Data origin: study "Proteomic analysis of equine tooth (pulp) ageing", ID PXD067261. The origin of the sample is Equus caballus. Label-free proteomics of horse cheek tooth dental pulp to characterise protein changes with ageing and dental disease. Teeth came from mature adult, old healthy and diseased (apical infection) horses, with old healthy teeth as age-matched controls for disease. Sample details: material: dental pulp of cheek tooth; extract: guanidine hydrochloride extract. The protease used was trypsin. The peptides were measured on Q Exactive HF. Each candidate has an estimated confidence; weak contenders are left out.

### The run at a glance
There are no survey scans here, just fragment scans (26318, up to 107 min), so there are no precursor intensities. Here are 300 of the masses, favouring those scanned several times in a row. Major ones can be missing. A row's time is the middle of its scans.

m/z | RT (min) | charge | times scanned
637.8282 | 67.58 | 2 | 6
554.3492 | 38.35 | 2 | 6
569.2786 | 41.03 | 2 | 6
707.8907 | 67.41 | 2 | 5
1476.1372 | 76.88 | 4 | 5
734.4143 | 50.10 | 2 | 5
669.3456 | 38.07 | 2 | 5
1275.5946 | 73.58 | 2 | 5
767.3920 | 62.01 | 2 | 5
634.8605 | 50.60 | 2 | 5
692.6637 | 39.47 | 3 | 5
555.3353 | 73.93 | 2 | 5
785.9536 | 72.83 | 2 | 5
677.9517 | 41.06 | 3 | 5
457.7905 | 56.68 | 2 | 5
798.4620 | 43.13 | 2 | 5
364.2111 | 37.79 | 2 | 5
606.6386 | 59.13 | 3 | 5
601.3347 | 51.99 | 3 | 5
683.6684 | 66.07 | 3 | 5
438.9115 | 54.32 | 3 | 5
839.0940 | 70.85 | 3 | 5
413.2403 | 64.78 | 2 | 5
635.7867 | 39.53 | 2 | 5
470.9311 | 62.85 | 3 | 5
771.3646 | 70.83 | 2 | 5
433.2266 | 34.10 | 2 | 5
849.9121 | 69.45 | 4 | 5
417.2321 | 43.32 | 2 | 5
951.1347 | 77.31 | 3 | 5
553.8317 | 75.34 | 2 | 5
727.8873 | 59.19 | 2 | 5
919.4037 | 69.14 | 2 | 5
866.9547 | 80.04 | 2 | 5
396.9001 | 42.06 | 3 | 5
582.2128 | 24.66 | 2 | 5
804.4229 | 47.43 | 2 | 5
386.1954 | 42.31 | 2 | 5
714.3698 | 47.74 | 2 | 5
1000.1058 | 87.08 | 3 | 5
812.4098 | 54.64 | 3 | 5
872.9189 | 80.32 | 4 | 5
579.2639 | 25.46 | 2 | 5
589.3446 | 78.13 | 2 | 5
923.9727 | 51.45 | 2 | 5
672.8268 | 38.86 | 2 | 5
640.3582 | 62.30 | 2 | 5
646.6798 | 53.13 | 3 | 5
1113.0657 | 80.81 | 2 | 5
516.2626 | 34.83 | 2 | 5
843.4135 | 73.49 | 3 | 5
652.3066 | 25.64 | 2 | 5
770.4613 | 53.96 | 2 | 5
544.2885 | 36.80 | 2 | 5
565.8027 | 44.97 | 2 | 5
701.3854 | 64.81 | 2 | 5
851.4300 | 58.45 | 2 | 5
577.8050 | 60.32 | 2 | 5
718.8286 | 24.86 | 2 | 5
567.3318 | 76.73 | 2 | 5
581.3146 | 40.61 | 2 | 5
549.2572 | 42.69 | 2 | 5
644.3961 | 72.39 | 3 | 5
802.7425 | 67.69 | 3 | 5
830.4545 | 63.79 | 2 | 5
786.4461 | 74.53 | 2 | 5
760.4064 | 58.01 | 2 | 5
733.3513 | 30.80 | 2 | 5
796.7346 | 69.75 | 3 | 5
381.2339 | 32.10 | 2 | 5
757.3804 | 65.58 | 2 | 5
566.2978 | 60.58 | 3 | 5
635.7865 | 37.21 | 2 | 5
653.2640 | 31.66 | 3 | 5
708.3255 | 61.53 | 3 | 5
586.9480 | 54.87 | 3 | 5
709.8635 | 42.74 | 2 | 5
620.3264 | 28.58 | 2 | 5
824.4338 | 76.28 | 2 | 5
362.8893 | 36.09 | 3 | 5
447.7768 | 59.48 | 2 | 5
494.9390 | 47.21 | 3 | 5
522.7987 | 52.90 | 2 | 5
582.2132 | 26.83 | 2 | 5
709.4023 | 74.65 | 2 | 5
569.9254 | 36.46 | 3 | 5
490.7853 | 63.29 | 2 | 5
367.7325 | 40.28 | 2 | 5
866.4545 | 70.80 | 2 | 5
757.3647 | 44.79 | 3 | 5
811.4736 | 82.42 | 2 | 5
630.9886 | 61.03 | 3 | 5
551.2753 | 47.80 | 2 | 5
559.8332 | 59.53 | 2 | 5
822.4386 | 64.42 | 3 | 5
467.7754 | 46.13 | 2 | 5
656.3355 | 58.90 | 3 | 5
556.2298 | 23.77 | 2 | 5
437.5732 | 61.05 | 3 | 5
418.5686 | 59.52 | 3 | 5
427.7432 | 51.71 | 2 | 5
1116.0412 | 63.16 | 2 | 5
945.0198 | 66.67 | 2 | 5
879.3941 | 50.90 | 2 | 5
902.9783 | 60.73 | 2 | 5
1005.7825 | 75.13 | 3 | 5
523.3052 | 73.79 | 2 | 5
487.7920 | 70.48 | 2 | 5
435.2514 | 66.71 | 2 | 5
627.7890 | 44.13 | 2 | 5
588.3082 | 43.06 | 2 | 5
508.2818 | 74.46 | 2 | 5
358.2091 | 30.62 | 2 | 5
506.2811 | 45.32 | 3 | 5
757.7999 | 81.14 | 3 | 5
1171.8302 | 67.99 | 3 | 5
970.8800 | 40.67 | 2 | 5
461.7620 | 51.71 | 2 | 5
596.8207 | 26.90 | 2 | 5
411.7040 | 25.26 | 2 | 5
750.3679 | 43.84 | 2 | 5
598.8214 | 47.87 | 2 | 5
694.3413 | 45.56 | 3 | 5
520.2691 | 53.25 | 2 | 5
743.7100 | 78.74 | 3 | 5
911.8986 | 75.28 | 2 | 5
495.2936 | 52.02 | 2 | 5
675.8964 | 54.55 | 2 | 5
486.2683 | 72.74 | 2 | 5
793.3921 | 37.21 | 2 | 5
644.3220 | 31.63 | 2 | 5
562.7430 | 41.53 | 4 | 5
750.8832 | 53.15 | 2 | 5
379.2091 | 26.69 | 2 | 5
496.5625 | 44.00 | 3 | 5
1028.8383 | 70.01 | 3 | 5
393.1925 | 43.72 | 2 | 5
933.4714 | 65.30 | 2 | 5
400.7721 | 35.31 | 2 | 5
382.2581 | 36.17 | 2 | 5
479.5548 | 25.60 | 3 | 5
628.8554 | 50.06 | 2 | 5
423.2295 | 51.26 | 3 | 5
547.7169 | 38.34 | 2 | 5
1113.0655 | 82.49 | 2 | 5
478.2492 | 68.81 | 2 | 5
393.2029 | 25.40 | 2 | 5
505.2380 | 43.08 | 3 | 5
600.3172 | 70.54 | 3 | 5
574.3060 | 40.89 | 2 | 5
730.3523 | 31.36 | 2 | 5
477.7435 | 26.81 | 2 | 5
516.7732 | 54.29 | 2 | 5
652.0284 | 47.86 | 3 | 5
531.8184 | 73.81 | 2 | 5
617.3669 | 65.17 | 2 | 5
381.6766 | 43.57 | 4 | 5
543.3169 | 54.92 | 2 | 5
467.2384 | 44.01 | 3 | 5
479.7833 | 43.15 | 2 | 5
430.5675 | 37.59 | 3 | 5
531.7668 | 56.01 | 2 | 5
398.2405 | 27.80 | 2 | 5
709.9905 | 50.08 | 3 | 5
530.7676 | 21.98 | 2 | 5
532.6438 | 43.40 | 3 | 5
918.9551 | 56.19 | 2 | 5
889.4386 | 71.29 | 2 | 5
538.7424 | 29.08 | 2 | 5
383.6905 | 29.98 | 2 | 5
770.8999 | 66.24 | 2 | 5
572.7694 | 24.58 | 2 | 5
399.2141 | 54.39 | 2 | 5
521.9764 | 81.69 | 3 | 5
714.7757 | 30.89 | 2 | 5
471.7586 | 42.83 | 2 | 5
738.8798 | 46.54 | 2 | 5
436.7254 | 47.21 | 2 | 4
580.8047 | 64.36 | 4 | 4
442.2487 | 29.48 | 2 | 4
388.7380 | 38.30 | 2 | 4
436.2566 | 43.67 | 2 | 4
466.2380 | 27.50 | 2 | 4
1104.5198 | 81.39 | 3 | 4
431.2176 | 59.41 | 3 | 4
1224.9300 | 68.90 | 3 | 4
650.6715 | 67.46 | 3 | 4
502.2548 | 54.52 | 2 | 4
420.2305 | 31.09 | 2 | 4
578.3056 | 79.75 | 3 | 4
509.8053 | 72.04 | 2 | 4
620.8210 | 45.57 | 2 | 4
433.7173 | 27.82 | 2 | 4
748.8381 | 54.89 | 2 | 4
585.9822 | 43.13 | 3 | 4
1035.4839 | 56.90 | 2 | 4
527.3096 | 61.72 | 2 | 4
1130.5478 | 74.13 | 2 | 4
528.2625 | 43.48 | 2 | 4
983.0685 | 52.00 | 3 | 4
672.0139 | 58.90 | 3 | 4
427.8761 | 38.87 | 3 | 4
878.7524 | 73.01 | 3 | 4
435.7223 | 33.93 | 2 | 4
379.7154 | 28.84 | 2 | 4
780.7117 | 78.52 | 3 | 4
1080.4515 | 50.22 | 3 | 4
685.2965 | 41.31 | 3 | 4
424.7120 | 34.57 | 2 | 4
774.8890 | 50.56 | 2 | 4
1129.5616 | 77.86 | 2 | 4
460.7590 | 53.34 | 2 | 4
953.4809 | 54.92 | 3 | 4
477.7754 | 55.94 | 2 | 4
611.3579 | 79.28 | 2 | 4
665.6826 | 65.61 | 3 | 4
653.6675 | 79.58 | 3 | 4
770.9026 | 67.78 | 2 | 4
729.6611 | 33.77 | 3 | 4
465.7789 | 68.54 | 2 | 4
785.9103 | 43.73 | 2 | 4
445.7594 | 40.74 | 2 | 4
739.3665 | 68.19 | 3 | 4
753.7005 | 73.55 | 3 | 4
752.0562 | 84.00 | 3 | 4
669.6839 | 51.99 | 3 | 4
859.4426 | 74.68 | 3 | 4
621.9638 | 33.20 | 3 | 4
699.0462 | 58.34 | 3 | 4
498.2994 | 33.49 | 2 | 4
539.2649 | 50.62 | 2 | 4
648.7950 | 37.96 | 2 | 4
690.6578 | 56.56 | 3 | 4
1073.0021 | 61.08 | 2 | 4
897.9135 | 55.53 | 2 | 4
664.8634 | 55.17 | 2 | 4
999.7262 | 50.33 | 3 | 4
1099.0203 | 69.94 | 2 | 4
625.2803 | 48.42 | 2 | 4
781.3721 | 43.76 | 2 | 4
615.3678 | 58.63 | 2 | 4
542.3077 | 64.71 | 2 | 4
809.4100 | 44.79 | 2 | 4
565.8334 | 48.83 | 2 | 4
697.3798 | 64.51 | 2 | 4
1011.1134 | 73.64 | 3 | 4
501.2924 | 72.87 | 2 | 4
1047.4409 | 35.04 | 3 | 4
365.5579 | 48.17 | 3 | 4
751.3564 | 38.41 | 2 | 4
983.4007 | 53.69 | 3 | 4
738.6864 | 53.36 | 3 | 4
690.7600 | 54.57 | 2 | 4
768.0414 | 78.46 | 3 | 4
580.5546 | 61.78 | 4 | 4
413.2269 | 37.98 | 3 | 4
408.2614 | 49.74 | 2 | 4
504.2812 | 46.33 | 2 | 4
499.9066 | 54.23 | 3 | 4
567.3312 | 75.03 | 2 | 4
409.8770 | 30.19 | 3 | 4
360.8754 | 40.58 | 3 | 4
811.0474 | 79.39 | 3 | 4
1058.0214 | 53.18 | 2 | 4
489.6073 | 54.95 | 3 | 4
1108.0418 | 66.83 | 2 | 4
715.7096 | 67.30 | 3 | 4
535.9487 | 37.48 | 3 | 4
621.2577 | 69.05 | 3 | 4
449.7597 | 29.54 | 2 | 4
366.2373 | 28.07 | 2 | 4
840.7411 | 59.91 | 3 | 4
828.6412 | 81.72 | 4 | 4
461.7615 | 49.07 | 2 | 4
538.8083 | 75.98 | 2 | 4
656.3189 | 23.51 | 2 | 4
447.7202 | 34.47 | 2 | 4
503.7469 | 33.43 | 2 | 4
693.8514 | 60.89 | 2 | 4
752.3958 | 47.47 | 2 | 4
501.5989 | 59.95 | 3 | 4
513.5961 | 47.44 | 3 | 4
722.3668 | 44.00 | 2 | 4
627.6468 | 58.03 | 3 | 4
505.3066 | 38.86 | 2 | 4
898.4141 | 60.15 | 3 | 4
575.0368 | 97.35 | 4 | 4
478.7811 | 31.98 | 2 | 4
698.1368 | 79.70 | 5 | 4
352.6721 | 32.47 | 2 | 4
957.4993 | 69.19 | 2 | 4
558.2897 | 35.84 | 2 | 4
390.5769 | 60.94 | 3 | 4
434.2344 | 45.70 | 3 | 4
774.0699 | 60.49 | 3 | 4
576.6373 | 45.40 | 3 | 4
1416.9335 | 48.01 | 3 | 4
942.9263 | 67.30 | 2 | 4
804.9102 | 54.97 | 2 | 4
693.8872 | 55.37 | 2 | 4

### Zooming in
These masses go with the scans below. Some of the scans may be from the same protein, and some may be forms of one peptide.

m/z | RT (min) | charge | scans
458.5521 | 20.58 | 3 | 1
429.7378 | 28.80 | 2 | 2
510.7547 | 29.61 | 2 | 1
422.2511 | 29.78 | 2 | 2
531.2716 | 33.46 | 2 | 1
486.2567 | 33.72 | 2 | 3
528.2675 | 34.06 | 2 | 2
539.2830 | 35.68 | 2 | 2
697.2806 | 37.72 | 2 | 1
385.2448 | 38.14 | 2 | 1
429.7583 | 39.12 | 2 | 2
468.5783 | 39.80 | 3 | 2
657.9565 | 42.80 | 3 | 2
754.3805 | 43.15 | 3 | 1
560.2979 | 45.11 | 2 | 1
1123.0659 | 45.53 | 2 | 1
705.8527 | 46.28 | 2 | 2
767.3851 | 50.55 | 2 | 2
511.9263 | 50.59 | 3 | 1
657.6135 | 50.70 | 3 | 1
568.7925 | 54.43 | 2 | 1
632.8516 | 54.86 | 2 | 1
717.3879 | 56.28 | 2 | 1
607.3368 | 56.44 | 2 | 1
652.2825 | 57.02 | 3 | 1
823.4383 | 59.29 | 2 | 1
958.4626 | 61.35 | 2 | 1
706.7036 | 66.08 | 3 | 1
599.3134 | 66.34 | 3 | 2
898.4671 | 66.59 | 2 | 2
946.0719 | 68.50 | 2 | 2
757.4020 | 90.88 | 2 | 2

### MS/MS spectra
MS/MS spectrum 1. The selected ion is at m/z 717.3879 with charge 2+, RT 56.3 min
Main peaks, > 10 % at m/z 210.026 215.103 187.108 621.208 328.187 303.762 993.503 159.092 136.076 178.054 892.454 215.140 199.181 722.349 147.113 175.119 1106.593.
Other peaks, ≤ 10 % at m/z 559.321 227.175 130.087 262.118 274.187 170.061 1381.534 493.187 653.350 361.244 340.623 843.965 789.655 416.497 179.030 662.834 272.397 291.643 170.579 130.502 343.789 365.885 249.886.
Fragment ions: 147.113 is y1 +K | 361.244 is y3 +TI | 722.349 is y6 +SNC(cam) | 892.454 is y8 +GL | 993.503 is y9 +T | 1106.593 is y10 +L | 215.103 is b2 +DV | 328.187 is b3 +L | 130.087 is y1-NH3 | 187.108 is a2
Candidates:
1. DVLLTGLSNC(cam)TIK (prob. 99%)
From: Tubulin-specific chaperone C (TBCC, A0A9L0SNS5)

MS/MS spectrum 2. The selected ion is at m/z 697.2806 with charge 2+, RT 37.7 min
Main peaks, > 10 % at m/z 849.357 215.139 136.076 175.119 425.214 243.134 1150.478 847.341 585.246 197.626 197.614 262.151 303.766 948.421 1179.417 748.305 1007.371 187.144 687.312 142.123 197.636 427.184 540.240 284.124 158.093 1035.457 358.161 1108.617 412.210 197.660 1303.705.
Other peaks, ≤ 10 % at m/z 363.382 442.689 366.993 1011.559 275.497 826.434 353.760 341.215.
Fragment ions: 175.119 is y1 +R | 262.151 is y2 +S | 425.214 is y3 +Y | 540.240 is y4 +D | 687.312 is y5 +F | 847.341 is y6 +C(cam) | 1007.371 is y7 +C(cam) | 1179.417 is y9 +GD | 215.139 is b2 +LT | 158.093 is y1-NH3 | 187.144 is a2 | 136.076 is imm Y
Candidates:
1. LTGDC(cam)C(cam)FDYSR (prob. 99%)
From: Somatomedin B and thrombospondin type 1 domain containing (SBSPON, A0A9L0TI04)
Likely co-fragmented peptide: LEDSVTYYC(cam)SR, 2+, precursor 696.81. Ions: 243.134 is b2 | 358.161 is b3 | 585.246 is y4 | 748.305 is y5 | 849.357 is y6 | 948.421 is y7 | 1035.457 is y8 | 1150.478 is y9

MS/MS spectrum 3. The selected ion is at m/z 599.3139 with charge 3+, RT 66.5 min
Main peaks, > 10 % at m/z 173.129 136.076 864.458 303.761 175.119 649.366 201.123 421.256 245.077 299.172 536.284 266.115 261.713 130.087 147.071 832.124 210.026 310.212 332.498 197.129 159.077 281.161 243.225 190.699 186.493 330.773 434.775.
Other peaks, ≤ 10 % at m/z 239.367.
Fragment ions: 175.119 is y1 +R | 421.256 is y3 +FV | 536.284 is y4 +D | 649.366 is y5 +L | 864.458 is y8 +GSA | 201.123 is b2 +SL | 173.129 is a2 | 159.077 is internal TG | 136.076 is imm Y
Candidates:
1. SLEGPALYTGSALDFVR (prob. 90%)
From: Collagen alpha-3(VI) chain (COL6A3, A0A5F5PTP6)

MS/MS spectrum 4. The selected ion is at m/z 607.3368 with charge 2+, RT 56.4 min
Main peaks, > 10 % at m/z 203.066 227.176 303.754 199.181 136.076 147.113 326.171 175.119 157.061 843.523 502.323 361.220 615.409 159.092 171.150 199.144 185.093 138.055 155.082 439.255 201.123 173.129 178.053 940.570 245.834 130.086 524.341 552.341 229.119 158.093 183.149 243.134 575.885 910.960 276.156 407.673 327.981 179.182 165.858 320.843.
Fragment ions: 147.113 is y1 +K | 276.156 is y2 +E | 502.323 is y4 +LL | 615.409 is y5 +L | 843.523 is y7 +DI | 940.570 is y8 +P | 203.066 is b2 +SD | 130.086 is y1-NH3 | 326.171 is internal PDI | 439.255 is internal PDIL | 552.341 is internal PDILL
Candidates:
1. SDAPDILLLEK (prob. 99%)
From: Geranylgeranyl transferase type II subunit beta (RABGGTB, A0A9L0R3F1)

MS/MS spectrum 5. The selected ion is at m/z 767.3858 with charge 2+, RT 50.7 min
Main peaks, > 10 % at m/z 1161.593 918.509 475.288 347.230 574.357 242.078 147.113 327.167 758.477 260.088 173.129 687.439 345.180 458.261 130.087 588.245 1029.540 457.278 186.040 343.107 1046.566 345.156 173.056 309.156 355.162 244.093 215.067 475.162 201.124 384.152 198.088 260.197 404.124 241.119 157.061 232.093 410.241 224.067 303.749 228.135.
Fragment ions: 147.113 is y1 +K | 260.197 is y2 +I | 347.230 is y3 +S | 475.288 is y4 +Q | 574.357 is y5 +V | 687.439 is y6 +L | 758.477 is y7 +A | 918.509 is y8 +C(cam) | 1046.566 is y9 +Q | 1161.593 is y10 +D | 173.056 is b2 +GD | 260.088 is b3 +S | 130.087 is y1-NH3 | 457.278 is y4-H2O | 458.261 is y4-NH3 | 1029.540 is y9-NH3 | 242.078 is b3-H2O | 355.162 is b4-H2O | 232.093 is a3 | 173.129 is internal SI-CO | 201.124 is internal SI | 228.135 is internal VQ | 244.093 is internal DQ | 404.124 is internal DQC(cam) | 475.162 is internal DQC(cam)A
Candidates:
1. GDSIDQC(cam)ALVQSIK (prob. 99%)
From: Collagen alpha-3(VI) chain (COL6A3, A0A5F5PTP6)

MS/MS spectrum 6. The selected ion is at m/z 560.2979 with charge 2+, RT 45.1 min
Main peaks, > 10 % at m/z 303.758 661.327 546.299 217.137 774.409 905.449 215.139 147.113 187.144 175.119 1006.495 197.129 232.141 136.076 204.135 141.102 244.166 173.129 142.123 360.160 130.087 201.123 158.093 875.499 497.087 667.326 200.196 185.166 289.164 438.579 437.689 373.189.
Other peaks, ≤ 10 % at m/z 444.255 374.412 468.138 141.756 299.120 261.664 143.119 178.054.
Fragment ions: 175.119 is y1 +R | 289.164 is y2 +N | 546.299 is y5 +VAS | 661.327 is y6 +D | 774.409 is y7 +L | 905.449 is y8 +M | 1006.495 is y9 +T | 215.139 is b2 +LT | 158.093 is y1-NH3 | 197.129 is b2-H2O | 187.144 is a2 | 360.160 is internal MLD
Candidates:
1. LTMLDVASNR (prob. 99%)
From: Protein phosphatase 1 regulatory subunit 7 (ANO7, A0A9L0S2D6)

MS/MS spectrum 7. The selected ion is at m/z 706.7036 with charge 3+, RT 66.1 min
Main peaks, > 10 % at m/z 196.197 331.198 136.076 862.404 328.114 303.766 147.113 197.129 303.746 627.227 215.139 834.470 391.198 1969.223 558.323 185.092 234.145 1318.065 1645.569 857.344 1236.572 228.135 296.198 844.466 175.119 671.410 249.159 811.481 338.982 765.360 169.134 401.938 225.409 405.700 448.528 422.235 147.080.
Fragment ions: 147.113 is y1 +K | 234.145 is y2 +S | 331.198 is y3 +P | 558.323 is y5 +NI | 671.410 is y6 +L | 834.470 is y7 +Y | 215.139 is b2 +LT | 197.129 is b2-H2O | 296.198 is b3-H2O | 328.114 is internal PDD | 391.198 is internal YLN | 136.076 is imm Y
Candidates:
1. LTVPDDIAANC(cam)IYLNIPSK at M+1 (prob. 80%)
2. LTVPDDIAAN(deam)C(cam)IYLNIPSK (prob. 5%)
Either deamidation, or the instrument picked a heavier isotope.
From: Dimethylarginine dimethylaminohydrolase 1 (DDAH1, A0A3Q2GZF3)

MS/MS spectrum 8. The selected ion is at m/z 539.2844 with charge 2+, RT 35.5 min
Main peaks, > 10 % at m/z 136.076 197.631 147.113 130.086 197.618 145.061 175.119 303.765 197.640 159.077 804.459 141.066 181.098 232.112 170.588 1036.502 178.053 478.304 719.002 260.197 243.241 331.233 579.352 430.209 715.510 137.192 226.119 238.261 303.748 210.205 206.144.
Fragment ions: 147.113 is y1 +K | 260.197 is y2 +L | 331.233 is y3 +A | 478.304 is y4 +F | 579.352 is y5 +T | 804.459 is y7 +PQ | 145.061 is b2 +SG | 130.086 is y1-NH3
Candidates:
1. SGEPQTFALK (prob. 99%)
From: Integrin beta (ITGB1, A0A9L0TG92)

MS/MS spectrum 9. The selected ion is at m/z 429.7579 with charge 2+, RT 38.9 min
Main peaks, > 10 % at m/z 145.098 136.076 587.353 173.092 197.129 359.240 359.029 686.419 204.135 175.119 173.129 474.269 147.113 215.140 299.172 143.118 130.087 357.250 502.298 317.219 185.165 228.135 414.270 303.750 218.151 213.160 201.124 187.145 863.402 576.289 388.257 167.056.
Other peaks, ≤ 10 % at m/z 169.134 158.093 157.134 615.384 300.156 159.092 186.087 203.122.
Fragment ions: 175.119 is y1 +R | 359.240 is y3 +AI | 474.269 is y4 +D | 587.353 is y5 +L | 686.419 is y6 +V | 173.092 is b2 +TA | 158.093 is y1-NH3 | 145.098 is a2 | 300.156 is internal LDA
Candidates:
1. TAVLDAIR (prob. 99%)
From: Collagen alpha-3(VI) chain (COL6A3, A0A5F5PTP6)

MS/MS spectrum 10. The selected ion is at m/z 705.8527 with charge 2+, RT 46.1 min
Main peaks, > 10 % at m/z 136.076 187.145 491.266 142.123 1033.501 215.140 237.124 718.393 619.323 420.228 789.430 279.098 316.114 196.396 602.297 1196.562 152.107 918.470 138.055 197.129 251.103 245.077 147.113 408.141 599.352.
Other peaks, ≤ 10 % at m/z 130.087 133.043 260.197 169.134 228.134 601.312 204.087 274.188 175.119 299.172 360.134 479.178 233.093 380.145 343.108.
Fragment ions: 147.113 is y1 +K | 260.197 is y2 +L | 420.228 is y3 +C(cam) | 491.266 is y4 +A | 619.323 is y5 +Q | 718.393 is y6 +V | 789.430 is y7 +A | 918.470 is y8 +E | 1033.501 is y9 +D | 1196.562 is y10 +Y | 215.140 is b2 +LT | 130.087 is y1-NH3 | 602.297 is y5-NH3 | 197.129 is b2-H2O | 187.145 is a2 | 228.134 is internal VQ | 245.077 is internal DE | 251.103 is internal YD-CO | 279.098 is internal YD | 299.172 is internal AVQ | 316.114 is internal DEA | 360.134 is internal QAC(cam) | 380.145 is internal TYD | 408.141 is internal YDE | 479.178 is internal YDEA | 133.043 is imm C(cam) | 136.076 is imm Y
Candidates:
1. LTYDEAVQAC(cam)LK (prob. 99%)
From: Hyaluronan and proteoglycan link protein 1 (HAPLN1, Q28381)

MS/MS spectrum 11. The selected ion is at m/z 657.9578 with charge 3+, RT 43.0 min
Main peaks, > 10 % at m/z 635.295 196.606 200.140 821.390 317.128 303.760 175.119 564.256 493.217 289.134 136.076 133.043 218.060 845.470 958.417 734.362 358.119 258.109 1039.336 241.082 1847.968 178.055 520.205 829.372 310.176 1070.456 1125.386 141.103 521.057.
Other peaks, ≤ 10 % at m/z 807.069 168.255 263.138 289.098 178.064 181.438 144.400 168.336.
Fragment ions: 175.119 is y1 +R | 493.217 is y4 +SC(cam)A | 564.256 is y5 +A | 635.295 is y6 +A | 734.362 is y7 +V | 821.390 is y8 +S | 218.060 is b2 +C(cam)G | 317.128 is b3 +V | 133.043 is a1 | 289.134 is a3 | 289.098 is internal C(cam)Q
Candidates:
1. C(cam)GVMASSGLC(cam)QSVAASC(cam)AR (prob. 90%)
From: Microfibril associated protein 2 (MFAP2, A0A9L0T4M4)

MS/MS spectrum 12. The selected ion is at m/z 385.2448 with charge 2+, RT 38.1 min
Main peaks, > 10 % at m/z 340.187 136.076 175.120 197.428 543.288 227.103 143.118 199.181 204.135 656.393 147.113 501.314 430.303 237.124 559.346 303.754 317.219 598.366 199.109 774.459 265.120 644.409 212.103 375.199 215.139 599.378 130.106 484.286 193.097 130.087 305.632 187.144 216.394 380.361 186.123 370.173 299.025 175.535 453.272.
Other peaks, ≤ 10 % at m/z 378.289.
Fragment ions: 147.113 is y1 +K | 204.135 is y2 +G | 317.219 is y3 +I | 430.303 is y4 +L | 559.346 is y5 +E | 656.393 is y6 +P | 340.187 is b3 +IPE | 453.272 is b4 +L | 130.087 is y1-NH3 | 186.123 is y2-H2O
Candidates:
1. IPELIGK (prob. 95%)
From: Dihydropyrimidine dehydrogenase [NADP(+)] (DPYD, A0A9L0RNT1)

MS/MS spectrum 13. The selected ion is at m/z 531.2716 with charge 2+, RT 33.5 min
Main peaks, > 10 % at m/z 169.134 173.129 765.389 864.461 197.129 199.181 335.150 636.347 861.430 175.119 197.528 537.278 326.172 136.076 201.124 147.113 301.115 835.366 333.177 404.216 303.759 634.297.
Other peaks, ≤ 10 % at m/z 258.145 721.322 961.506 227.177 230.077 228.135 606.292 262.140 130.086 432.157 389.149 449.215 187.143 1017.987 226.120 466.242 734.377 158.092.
Fragment ions: 147.113 is y1 +K | 262.140 is y2 +D | 333.177 is y3 +A | 404.216 is y4 +A | 606.292 is y6 +AM | 721.322 is y7 +D | 835.366 is y8 +N | 227.177 is b2 +LL | 130.086 is y1-NH3 | 199.181 is a2
Candidates:
1. LLNDAMAADK (prob. 99%)
From: Glyoxalase domain-containing protein 4 (GLOD4, K9KCF1)
Likely co-fragmented peptide: VPVEVAYQR, 2+, precursor 530.79. Ions: 175.119 is y1 | 197.129 is b2 | 466.242 is y3 | 537.278 is y4 | 636.347 is y5 | 765.389 is y6 | 864.461 is y7

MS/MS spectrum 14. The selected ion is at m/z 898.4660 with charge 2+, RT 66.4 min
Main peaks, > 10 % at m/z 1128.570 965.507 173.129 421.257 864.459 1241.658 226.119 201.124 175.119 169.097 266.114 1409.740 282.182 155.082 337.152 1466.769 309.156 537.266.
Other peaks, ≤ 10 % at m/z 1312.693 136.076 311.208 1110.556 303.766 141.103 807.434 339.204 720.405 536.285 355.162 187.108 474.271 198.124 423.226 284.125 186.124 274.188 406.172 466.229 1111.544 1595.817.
Same neutral mass as scan 3, in a different charge state and at about the same time. Recurring here: that scan's b2, y1, y3, y4 and y8.
Fragment ions: 175.119 is y1 +R | 274.188 is y2 +V | 421.257 is y3 +F | 536.285 is y4 +D | 720.405 is y6 +AL | 807.434 is y7 +S | 864.459 is y8 +G | 965.507 is y9 +T | 1128.570 is y10 +Y | 1241.658 is y11 +L | 1312.693 is y12 +A | 1409.740 is y13 +P | 1466.769 is y14 +G | 1595.817 is y15 +E | 201.124 is b2 +SL | 1110.556 is y10-H2O | 1111.544 is y10-NH3 | 466.229 is b5-H2O | 537.266 is b6-H2O | 173.129 is a2 | 141.103 is internal PA-CO | 155.082 is internal GP | 169.097 is internal PA | 226.119 is internal GPA | 266.114 is internal EGP-H2O | 282.182 is internal PAL | 284.125 is internal EGP | 339.204 is internal GPAL | 355.162 is internal EGPA | 136.076 is imm Y
Candidates:
1. SLEGPALYTGSALDFVR (prob. 99%)
From: Collagen alpha-3(VI) chain (COL6A3, A0A5F5PTP6)

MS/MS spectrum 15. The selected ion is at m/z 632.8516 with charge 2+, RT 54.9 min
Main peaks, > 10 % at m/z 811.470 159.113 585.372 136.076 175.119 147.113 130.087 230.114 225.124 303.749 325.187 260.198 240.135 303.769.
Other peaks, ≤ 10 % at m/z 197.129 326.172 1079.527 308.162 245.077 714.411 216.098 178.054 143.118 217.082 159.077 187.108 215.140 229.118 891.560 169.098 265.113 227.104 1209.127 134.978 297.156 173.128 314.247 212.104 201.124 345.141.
Fragment ions: 175.119 is y1 +R | 585.372 is y5 | 714.411 is y6 +E | 811.470 is y7 +P | 225.124 is b2 +(pyro)-QL | 326.172 is b3 +T | 308.162 is b3-H2O | 197.129 is a2
Candidates:
1. (pyro)-QLTQPEPTLVR (prob. 99%)
From: Drebrin-like protein (DBNL, A0A5F5PJ10)

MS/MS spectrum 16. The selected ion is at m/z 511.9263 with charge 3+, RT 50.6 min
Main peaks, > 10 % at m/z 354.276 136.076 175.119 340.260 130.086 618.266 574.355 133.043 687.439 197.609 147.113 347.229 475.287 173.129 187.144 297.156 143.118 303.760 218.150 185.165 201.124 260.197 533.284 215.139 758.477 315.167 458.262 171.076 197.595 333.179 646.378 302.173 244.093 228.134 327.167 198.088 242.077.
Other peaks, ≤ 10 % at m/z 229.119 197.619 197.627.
The same neutral mass as scan 5, at another charge and at about the same time. Recurring here: that scan's y1, y2, y3, y4, y5, y6 and y7.
Fragment ions: 147.113 is y1 +K | 260.197 is y2 +I | 347.229 is y3 +S | 475.287 is y4 +Q | 574.355 is y5 +V | 687.439 is y6 +L | 758.477 is y7 +A | 130.086 is y1-NH3 | 458.262 is y4-NH3 | 242.077 is b3-H2O | 297.156 is internal VQS-H2O | 315.167 is internal VQS | 133.043 is imm C(cam)
Candidates:
1. GDSIDQC(cam)ALVQSIK (prob. 99%)
From: Collagen alpha-3(VI) chain (COL6A3, A0A5F5PTP6)

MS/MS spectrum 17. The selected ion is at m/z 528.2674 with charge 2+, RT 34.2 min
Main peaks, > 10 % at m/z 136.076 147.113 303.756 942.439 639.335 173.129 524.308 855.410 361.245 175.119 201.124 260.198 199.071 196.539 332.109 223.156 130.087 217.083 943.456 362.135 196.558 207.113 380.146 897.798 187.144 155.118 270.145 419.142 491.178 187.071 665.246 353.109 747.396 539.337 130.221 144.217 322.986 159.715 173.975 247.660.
Fragment ions: 147.113 is y1 +K | 260.198 is y2 +L | 361.245 is y3 +T | 524.308 is y4 +Y | 639.335 is y5 +D | 855.410 is y7 +SE | 942.439 is y8 +S | 201.124 is b2 +LS | 130.087 is y1-NH3 | 270.145 is b3-H2O | 173.129 is a2 | 199.071 is internal SE-H2O | 217.083 is internal SE | 332.109 is internal SED | 362.135 is internal DYT-H2O | 380.146 is internal DYT | 419.142 is internal SSED | 136.076 is imm Y
Candidates:
1. LSSEDYTLK (prob. 99%)
From: Cathepsin D (CTSD, A0A3Q2KW49)

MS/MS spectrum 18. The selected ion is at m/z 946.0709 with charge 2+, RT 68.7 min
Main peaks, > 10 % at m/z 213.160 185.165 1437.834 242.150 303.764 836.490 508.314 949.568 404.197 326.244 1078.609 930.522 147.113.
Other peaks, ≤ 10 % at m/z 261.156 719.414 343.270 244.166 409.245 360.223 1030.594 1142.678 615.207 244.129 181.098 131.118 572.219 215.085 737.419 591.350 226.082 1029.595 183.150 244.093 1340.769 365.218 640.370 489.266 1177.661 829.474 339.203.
Fragment ions: 147.113 is y1 +K | 261.156 is y2 +N | 360.223 is y3 +V | 489.266 is y4 +E | 829.474 is y7 +QVI | 930.522 is y8 +T | 1029.595 is y9 +V | 1142.678 is y10 +I | 1340.769 is y12 +PT | 1437.834 is y13 +P | 719.414 is y13^2 | 213.160 is b2 +IV | 326.244 is b3 +L | 244.129 is y2-NH3 | 185.165 is a2 | 242.150 is internal LQ | 339.203 is internal LQP | 409.245 is internal PPTI | 508.314 is internal PPTIV | 640.370 is internal PTIVTQ
Candidates:
1. IVLQPPTIVTQVIEVNK (prob. 99%)
From: Collagen alpha-3(VI) chain (COL6A3, A0A5F5PTP6)

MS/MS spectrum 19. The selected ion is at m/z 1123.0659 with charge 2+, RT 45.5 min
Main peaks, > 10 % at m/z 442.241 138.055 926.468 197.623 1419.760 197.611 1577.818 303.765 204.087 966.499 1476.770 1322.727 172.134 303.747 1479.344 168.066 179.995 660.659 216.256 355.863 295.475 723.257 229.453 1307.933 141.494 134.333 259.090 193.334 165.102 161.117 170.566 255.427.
Fragment ions: 442.241 is y4 | 926.468 is y9 | 1322.727 is y13 | 1419.760 is y14 +P | 1476.770 is y15 +G | 1577.818 is y16 +T | 966.499 is y20^2
Candidates:
1. GAQGPP(ox)GSTGPP(ox)GLIGEQGIP(ox)GPR (prob. 35%)
From: Collagen alpha-3(VI) chain (COL6A3, A0A5F5PTP6), if the peptide is right

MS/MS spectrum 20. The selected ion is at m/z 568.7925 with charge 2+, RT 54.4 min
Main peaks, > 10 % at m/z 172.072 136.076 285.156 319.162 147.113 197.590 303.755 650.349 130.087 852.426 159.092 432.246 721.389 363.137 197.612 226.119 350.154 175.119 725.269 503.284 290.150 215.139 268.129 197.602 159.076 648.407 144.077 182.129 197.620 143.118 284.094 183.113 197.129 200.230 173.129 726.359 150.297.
Fragment ions: 147.113 is y1 +K | 319.162 is y3 +GN(deam) | 432.246 is y4 +I | 503.284 is y5 +A | 650.349 is y6 +F | 721.389 is y7 +A | 852.426 is y8 +M | 172.072 is b2 +NG | 285.156 is b3 +I | 130.087 is y1-NH3 | 268.129 is b3-NH3 | 144.077 is a2 | 290.150 is internal AFA | 350.154 is internal MAF
Candidates:
1. NGIMAFAIGN(deam)K (prob. 98%)
From: Collagen alpha-3(VI) chain (COL6A3, A0A5F5PTP6)

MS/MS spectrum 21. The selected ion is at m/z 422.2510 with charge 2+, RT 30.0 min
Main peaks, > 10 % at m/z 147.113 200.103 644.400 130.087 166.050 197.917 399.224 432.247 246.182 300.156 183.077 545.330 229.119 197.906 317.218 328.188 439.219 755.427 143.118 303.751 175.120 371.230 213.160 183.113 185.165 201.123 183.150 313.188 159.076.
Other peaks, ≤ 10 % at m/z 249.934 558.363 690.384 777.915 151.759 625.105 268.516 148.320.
Fragment ions: 147.113 is y1 +K | 246.182 is y2 +V | 317.218 is y3 +A | 432.247 is y4 +D | 545.330 is y5 +L | 644.400 is y6 +V | 200.103 is b2 +AQ | 130.087 is y1-NH3 | 755.427 is y7-NH3 | 183.077 is b2-NH3 | 185.165 is internal VL-CO | 201.123 is internal LD-CO | 213.160 is internal VL | 229.119 is internal LD | 300.156 is internal LDA | 328.188 is internal VLD | 399.224 is internal VLDA
Candidates:
1. AQVLDAVK (prob. 99%)
From: Collagen alpha-3(VI) chain (COL6A3, A0A5F5PTP6)

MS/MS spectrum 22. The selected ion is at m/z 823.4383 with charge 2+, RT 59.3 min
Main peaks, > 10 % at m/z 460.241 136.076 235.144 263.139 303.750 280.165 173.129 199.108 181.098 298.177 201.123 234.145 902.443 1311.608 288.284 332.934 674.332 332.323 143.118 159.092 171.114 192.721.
Fragment ions: 234.145 is y2 +SK | 460.241 is y4 +PE | 674.332 is y6 +VD | 902.443 is y8 +ID | 263.139 is b2 +YV | 235.144 is a2 | 143.118 is internal VA-CO | 171.114 is internal VA | 173.129 is internal TV-CO | 181.098 is internal PT-H2O | 199.108 is internal PT | 201.123 is internal TV | 280.165 is internal PTV-H2O | 298.177 is internal PTV | 136.076 is imm Y
Candidates:
1. YVAPTVLIDVDPESK (prob. 90%)
From: Aldehyde dehydrogenase (ALDH3A2, A0A3Q2HBG5)

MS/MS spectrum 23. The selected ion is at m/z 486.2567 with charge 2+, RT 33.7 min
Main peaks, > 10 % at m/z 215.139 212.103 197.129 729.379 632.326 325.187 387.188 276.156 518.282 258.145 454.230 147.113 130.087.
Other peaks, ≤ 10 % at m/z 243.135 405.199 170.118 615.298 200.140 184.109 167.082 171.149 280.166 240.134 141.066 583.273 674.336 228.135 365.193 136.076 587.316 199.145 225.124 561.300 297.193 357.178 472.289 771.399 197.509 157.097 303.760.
Fragment ions: 147.113 is y1 +K | 276.156 is y2 +E | 405.199 is y3 +E | 518.282 is y4 +I | 632.326 is y5 +N | 729.379 is y6 +P | 365.193 is y6^2 | 243.135 is b2 +EL | 454.230 is b4 +PN | 130.087 is y1-NH3 | 258.145 is y2-H2O | 387.188 is y3-H2O | 615.298 is y5-NH3 | 225.124 is b2-H2O | 215.139 is a2 | 184.109 is internal PN-CO | 200.140 is internal NI-CO | 212.103 is internal PN | 228.135 is internal NI | 325.187 is internal LPN | 357.178 is internal NIE | 583.273 is internal PNIEE
Candidates:
1. ELPNIEEK (prob. 99%)
From: Collagen alpha-3(VI) chain (COL6A3, A0A5F5PTP6)

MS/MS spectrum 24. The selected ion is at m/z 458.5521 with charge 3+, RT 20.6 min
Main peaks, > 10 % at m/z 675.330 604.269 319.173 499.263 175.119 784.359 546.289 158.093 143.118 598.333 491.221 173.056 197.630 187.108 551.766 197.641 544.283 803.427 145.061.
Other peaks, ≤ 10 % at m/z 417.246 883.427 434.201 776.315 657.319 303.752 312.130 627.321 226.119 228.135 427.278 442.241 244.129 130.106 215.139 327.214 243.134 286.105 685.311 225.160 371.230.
Fragment ions: 175.119 is y1 +R | 319.173 is y3 +SG | 434.201 is y4 +D | 491.221 is y5 +G | 604.269 is y6 +P(ox) | 776.315 is y8 +GD | 551.766 is y11^2 +GIR | 173.056 is b2 +GD | 598.333 is b6 | 883.427 is b9 +GDP(ox) | 158.093 is y1-NH3 | 145.061 is a2 | 244.129 is a3 | 286.105 is internal GDP(ox) | 327.214 is internal GIR | 442.241 is internal IRGD
Candidates:
1. GDVGIRGDP(ox)GDSGR (prob. 90%)
From: Collagen alpha-3(VI) chain (COL6A3, A0A5F5PTP6)

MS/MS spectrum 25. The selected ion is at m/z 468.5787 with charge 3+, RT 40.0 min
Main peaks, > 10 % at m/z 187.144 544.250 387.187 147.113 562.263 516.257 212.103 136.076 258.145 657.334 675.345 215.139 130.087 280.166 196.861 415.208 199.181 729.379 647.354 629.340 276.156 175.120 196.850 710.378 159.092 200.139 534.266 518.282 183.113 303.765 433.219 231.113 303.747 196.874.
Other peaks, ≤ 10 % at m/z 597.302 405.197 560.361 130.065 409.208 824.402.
Compared with scan 23, the neutral mass is about 432.22 Da heavier. The peaks in common include scan 23's y1, y2, y3, y4 and y6. Shifted by that mass: scan 23's b2 to 675.345 (b5 here).
Fragment ions: 147.113 is y1 +K | 276.156 is y2 +E | 405.197 is y3 +E | 518.282 is y4 +I | 729.379 is y6 +PN | 433.219 is b3 +EFR | 562.263 is b4 +E | 675.345 is b5 +L | 130.087 is y1-NH3 | 258.145 is y2-H2O | 387.187 is y3-H2O | 415.208 is b3-H2O | 544.250 is b4-H2O | 657.334 is b5-H2O | 534.266 is a4 | 647.354 is a5 | 212.103 is internal PN
Candidates:
1. EFRELPNIEEK (prob. 99%)
From: Collagen alpha-3(VI) chain (COL6A3, A0A5F5PTP6)

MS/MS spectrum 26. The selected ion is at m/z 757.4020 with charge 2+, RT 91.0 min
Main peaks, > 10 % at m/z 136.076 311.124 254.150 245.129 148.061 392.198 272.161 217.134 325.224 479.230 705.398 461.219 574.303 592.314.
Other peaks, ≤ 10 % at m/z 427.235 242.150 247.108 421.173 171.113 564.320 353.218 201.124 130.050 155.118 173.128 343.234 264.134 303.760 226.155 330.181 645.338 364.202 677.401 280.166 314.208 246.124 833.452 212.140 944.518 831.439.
Fragment ions: 148.061 is y1 +E | 311.124 is y2 +Y | 171.113 is b2 +LG | 272.161 is b3 +T | 130.050 is y1-H2O | 421.173 is y3-H2O | 254.150 is b3-H2O | 353.218 is b4-H2O | 831.439 is b8-H2O | 944.518 is b9-H2O | 173.128 is internal TV-CO | 201.124 is internal TV | 217.134 is internal PF-CO | 242.150 is internal LQ | 245.129 is internal PF | 314.208 is internal SLL | 392.198 is internal PFF | 479.230 is internal PFFS | 592.314 is internal PFFSL | 705.398 is internal PFFSLL | 136.076 is imm Y
Candidates:
1. LGTVPFFSLLQYE (prob. 90%)
From: Adenine phosphoribosyltransferase (APRT, F6RHD5)

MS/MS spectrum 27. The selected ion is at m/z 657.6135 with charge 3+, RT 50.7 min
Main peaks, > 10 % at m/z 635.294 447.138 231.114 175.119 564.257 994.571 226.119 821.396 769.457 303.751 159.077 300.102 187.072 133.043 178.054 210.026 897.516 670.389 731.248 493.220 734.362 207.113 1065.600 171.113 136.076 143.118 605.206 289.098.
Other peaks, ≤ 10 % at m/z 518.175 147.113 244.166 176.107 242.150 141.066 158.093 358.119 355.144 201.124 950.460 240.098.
Compared with scan 11, the neutral mass is about 1.03 Da lighter. Shared peaks include scan 11's y1, y4, y5, y6, y7 and y8.
Fragment ions: 175.119 is y1 +R | 493.220 is y4 +SC(cam)A | 564.257 is y5 +A | 635.294 is y6 +A | 734.362 is y7 +V | 821.396 is y8 +S | 300.102 is b3 +C(pyrocam)GV | 447.138 is b4 +M(ox) | 518.175 is b5 +A | 605.206 is b6 +S | 158.093 is y1-NH3 | 731.248 is b8-H2O | 141.066 is internal AS-H2O | 143.118 is internal GL-CO | 159.077 is internal AS | 171.113 is internal GL | 242.150 is internal VAA | 289.098 is internal C(cam)Q | 133.043 is imm C(cam)
Candidates:
1. C(pyrocam)GVM(ox)ASSGLC(cam)QSVAASC(cam)AR (prob. 70%)
From: Microfibril associated protein 2 (MFAP2, A0A9L0T4M4), if the peptide is right

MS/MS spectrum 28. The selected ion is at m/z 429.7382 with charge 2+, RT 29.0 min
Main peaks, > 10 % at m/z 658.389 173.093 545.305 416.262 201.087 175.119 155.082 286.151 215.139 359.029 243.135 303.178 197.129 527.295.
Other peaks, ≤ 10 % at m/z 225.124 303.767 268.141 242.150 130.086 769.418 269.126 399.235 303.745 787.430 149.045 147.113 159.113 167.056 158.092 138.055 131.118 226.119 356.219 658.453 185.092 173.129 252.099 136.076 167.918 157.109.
Fragment ions: 175.119 is y1 +R | 303.178 is y2 +Q | 416.262 is y3 +I | 545.305 is y4 +E | 658.389 is y5 +L | 787.430 is y6 +E | 201.087 is b2 +AE | 157.109 is y1-H2O | 158.092 is y1-NH3 | 286.151 is y2-NH3 | 399.235 is y3-NH3 | 527.295 is y4-H2O | 769.418 is y6-H2O | 173.093 is a2 | 215.139 is internal EL-CO | 225.124 is internal EL-H2O | 242.150 is internal IQ | 243.135 is internal EL | 356.219 is internal LEI
Candidates:
1. AELEIQR (prob. 95%)
From: Adenine phosphoribosyltransferase (APRT, F6RHD5)

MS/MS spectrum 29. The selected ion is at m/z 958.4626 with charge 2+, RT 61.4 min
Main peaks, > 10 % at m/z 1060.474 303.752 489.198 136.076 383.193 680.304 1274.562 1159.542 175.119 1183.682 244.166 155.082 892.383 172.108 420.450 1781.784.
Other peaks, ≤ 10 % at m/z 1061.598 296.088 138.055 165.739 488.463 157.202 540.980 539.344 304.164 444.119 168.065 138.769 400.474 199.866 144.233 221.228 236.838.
Fragment ions: 175.119 is y1 +R | 304.164 is y2 +E | 680.304 is y6 | 892.383 is y8 +PD | 1060.474 is y10 +PA | 1159.542 is y11 +V | 1274.562 is y12 +D | 383.193 is internal PGID
Candidates:
1. GFIGPGIDVPAPDMSTGER (prob. 90%)
From: Glutamate dehydrogenase 1, mitochondrial (GLUD1, A0A9L0TIU4)

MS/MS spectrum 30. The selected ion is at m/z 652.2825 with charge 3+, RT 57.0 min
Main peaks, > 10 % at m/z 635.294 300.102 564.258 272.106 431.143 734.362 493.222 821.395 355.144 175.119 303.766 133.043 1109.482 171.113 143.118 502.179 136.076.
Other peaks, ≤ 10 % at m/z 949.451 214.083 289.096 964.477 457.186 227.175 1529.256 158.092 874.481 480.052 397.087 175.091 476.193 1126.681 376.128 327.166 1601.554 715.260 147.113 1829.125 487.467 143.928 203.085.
Against scan 11, this peptide measures about 17.03 Da lighter. The peaks in common include scan 11's y1, y4, y5, y6, y7 and y8. Moved by the same mass: that scan's b3 to 300.102.
Fragment ions: 175.119 is y1 +R | 493.222 is y4 +SC(cam)A | 564.258 is y5 +A | 635.294 is y6 +A | 734.362 is y7 +V | 821.395 is y8 +S | 949.451 is y9 +Q | 1109.482 is y10 +C(cam) | 300.102 is b3 +C(pyrocam)GV | 431.143 is b4 +M | 502.179 is b5 +A | 158.092 is y1-NH3 | 476.193 is y4-NH3 | 715.260 is b8-H2O | 272.106 is a3 | 143.118 is internal GL-CO | 171.113 is internal GL | 175.091 is internal MA-CO | 203.085 is internal MA | 289.096 is internal C(cam)Q | 376.128 is internal C(cam)QS | 133.043 is imm C(cam)
Candidates:
1. C(pyrocam)GVMASSGLC(cam)QSVAASC(cam)AR (prob. 70%)
From: Microfibril associated protein 2 (MFAP2, A0A9L0T4M4), if the peptide is right

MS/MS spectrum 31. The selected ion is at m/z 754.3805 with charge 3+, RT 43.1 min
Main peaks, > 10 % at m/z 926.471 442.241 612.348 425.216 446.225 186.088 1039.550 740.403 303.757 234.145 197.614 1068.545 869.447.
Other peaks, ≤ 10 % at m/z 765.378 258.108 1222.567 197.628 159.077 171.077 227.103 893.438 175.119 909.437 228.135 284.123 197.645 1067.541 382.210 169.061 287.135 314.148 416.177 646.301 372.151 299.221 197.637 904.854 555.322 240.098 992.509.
Fragment ions: 175.119 is y1 +R | 442.241 is y4 +P(ox)GP | 555.322 is y5 +I | 612.348 is y6 +G | 740.403 is y7 +Q | 869.447 is y8 +E | 926.471 is y9 +G | 1039.550 is y10 +I | 314.148 is b4 | 1222.567 is b14 | 425.216 is y4-NH3 | 909.437 is y9-NH3 | 240.098 is b3-NH3 | 159.077 is internal TG | 171.077 is internal P(ox)G | 186.088 is internal QG | 227.103 is internal P(ox)P(ox) | 258.108 is internal EQ | 284.123 is internal GP(ox)P(ox) | 372.151 is internal GEQG | 416.177 is internal P(ox)GSTG
Candidates:
1. GAQGPP(ox)GSTGP(ox)P(ox)GLIGEQGIP(ox)GPR (prob. 15%)
2. GAQGP(ox)P(ox)GSTGPP(ox)GLIGEQGIP(ox)GPR (prob. 15%)
The fragments leave the site open.
From: Collagen alpha-3(VI) chain (COL6A3, A0A5F5PTP6), if the peptide is right

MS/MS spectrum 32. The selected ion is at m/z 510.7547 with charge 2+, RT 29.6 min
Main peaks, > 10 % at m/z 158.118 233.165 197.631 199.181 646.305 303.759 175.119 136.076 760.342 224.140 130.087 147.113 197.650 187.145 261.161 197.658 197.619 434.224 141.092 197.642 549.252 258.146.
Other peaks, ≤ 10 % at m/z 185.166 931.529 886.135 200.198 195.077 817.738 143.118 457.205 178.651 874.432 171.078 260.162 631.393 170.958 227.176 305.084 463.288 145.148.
Fragment ions: 147.113 is y1 +K | 434.224 is y4 +GTE | 549.252 is y5 +D | 646.305 is y6 +P | 760.342 is y7 +N | 261.161 is b2 +FL | 130.087 is y1-NH3 | 258.146 is y2-H2O | 233.165 is a2
Candidates:
1. FLNPDGTEK (prob. 99%)
From: Prostacyclin synthase (PTGIS, F6YMG4)

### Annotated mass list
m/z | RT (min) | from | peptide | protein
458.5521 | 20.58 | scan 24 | GDVGIRGDP(ox)GDSGR | COL6A3
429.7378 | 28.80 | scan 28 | AELEIQR | APRT
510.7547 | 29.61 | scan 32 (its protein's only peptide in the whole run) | FLNPDGTEK | PTGIS (rests on one peptide)
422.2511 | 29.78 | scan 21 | AQVLDAVK | COL6A3
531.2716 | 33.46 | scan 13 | LLNDAMAADK | GLOD4
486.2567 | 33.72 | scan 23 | ELPNIEEK | COL6A3
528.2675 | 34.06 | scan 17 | LSSEDYTLK | CTSD
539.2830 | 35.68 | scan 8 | SGEPQTFALK | ITGB1
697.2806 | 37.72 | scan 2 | LTGDC(cam)C(cam)FDYSR | SBSPON
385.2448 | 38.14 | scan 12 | IPELIGK | DPYD
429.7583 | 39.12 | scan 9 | TAVLDAIR | COL6A3
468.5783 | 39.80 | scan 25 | EFRELPNIEEK | COL6A3
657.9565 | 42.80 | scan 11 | C(cam)GVMASSGLC(cam)QSVAASC(cam)AR | MFAP2
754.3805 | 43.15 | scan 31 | GAQGPP(ox)GSTGP(ox)P(ox)GLIGEQGIP(ox)GPR (only a guess) | COL6A3, if the peptide is right
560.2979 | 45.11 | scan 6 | LTMLDVASNR | ANO7
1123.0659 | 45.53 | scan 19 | GAQGPP(ox)GSTGPP(ox)GLIGEQGIP(ox)GPR (only a guess) | COL6A3, if the peptide is right
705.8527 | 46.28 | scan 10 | LTYDEAVQAC(cam)LK | HAPLN1
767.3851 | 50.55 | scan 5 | GDSIDQC(cam)ALVQSIK | COL6A3
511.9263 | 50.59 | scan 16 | GDSIDQC(cam)ALVQSIK | COL6A3
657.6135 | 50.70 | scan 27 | C(pyrocam)GVM(ox)ASSGLC(cam)QSVAASC(cam)AR (uncertain) | MFAP2, if the peptide is right
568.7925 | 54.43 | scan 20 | NGIMAFAIGN(deam)K | COL6A3
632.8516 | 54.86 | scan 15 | (pyro)-QLTQPEPTLVR | DBNL
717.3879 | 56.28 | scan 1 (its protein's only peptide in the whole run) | DVLLTGLSNC(cam)TIK | TBCC (rests on one peptide)
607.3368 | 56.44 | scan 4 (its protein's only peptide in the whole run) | SDAPDILLLEK | RABGGTB (rests on one peptide)
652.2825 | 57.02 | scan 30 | C(pyrocam)GVMASSGLC(cam)QSVAASC(cam)AR (uncertain) | MFAP2, if the peptide is right
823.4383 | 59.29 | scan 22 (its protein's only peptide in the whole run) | YVAPTVLIDVDPESK | ALDH3A2 (rests on one peptide)
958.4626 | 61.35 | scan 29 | GFIGPGIDVPAPDMSTGER | GLUD1
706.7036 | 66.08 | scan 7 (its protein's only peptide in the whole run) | LTVPDDIAANC(cam)IYLNIPSK at M+1 (uncertain) | DDAH1 (rests on one peptide)
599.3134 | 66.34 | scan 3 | SLEGPALYTGSALDFVR | COL6A3
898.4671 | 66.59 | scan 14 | SLEGPALYTGSALDFVR | COL6A3
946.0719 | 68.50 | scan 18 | IVLQPPTIVTQVIEVNK | COL6A3
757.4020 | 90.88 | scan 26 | LGTVPFFSLLQYE | APRT

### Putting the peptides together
- Scans 3, 5, 9, 14, 16, 18, 20, 21, 23, 24 and 25: 9 peptides of Collagen alpha-3(VI) chain (COL6A3, A0A5F5PTP6). These scans cover residues 409-416, 533-549, 623-639, 681-691, 1603-1610, 1704-1714, 2255-2268 and 2477-2490 of its 3273 residues. Scans 19 and 31 may belong here too.
- Scans 26 and 28: 2 peptides of Adenine phosphoribosyltransferase (APRT, F6RHD5). These scans cover residues 112-118 and 172-184 of its 184 residues.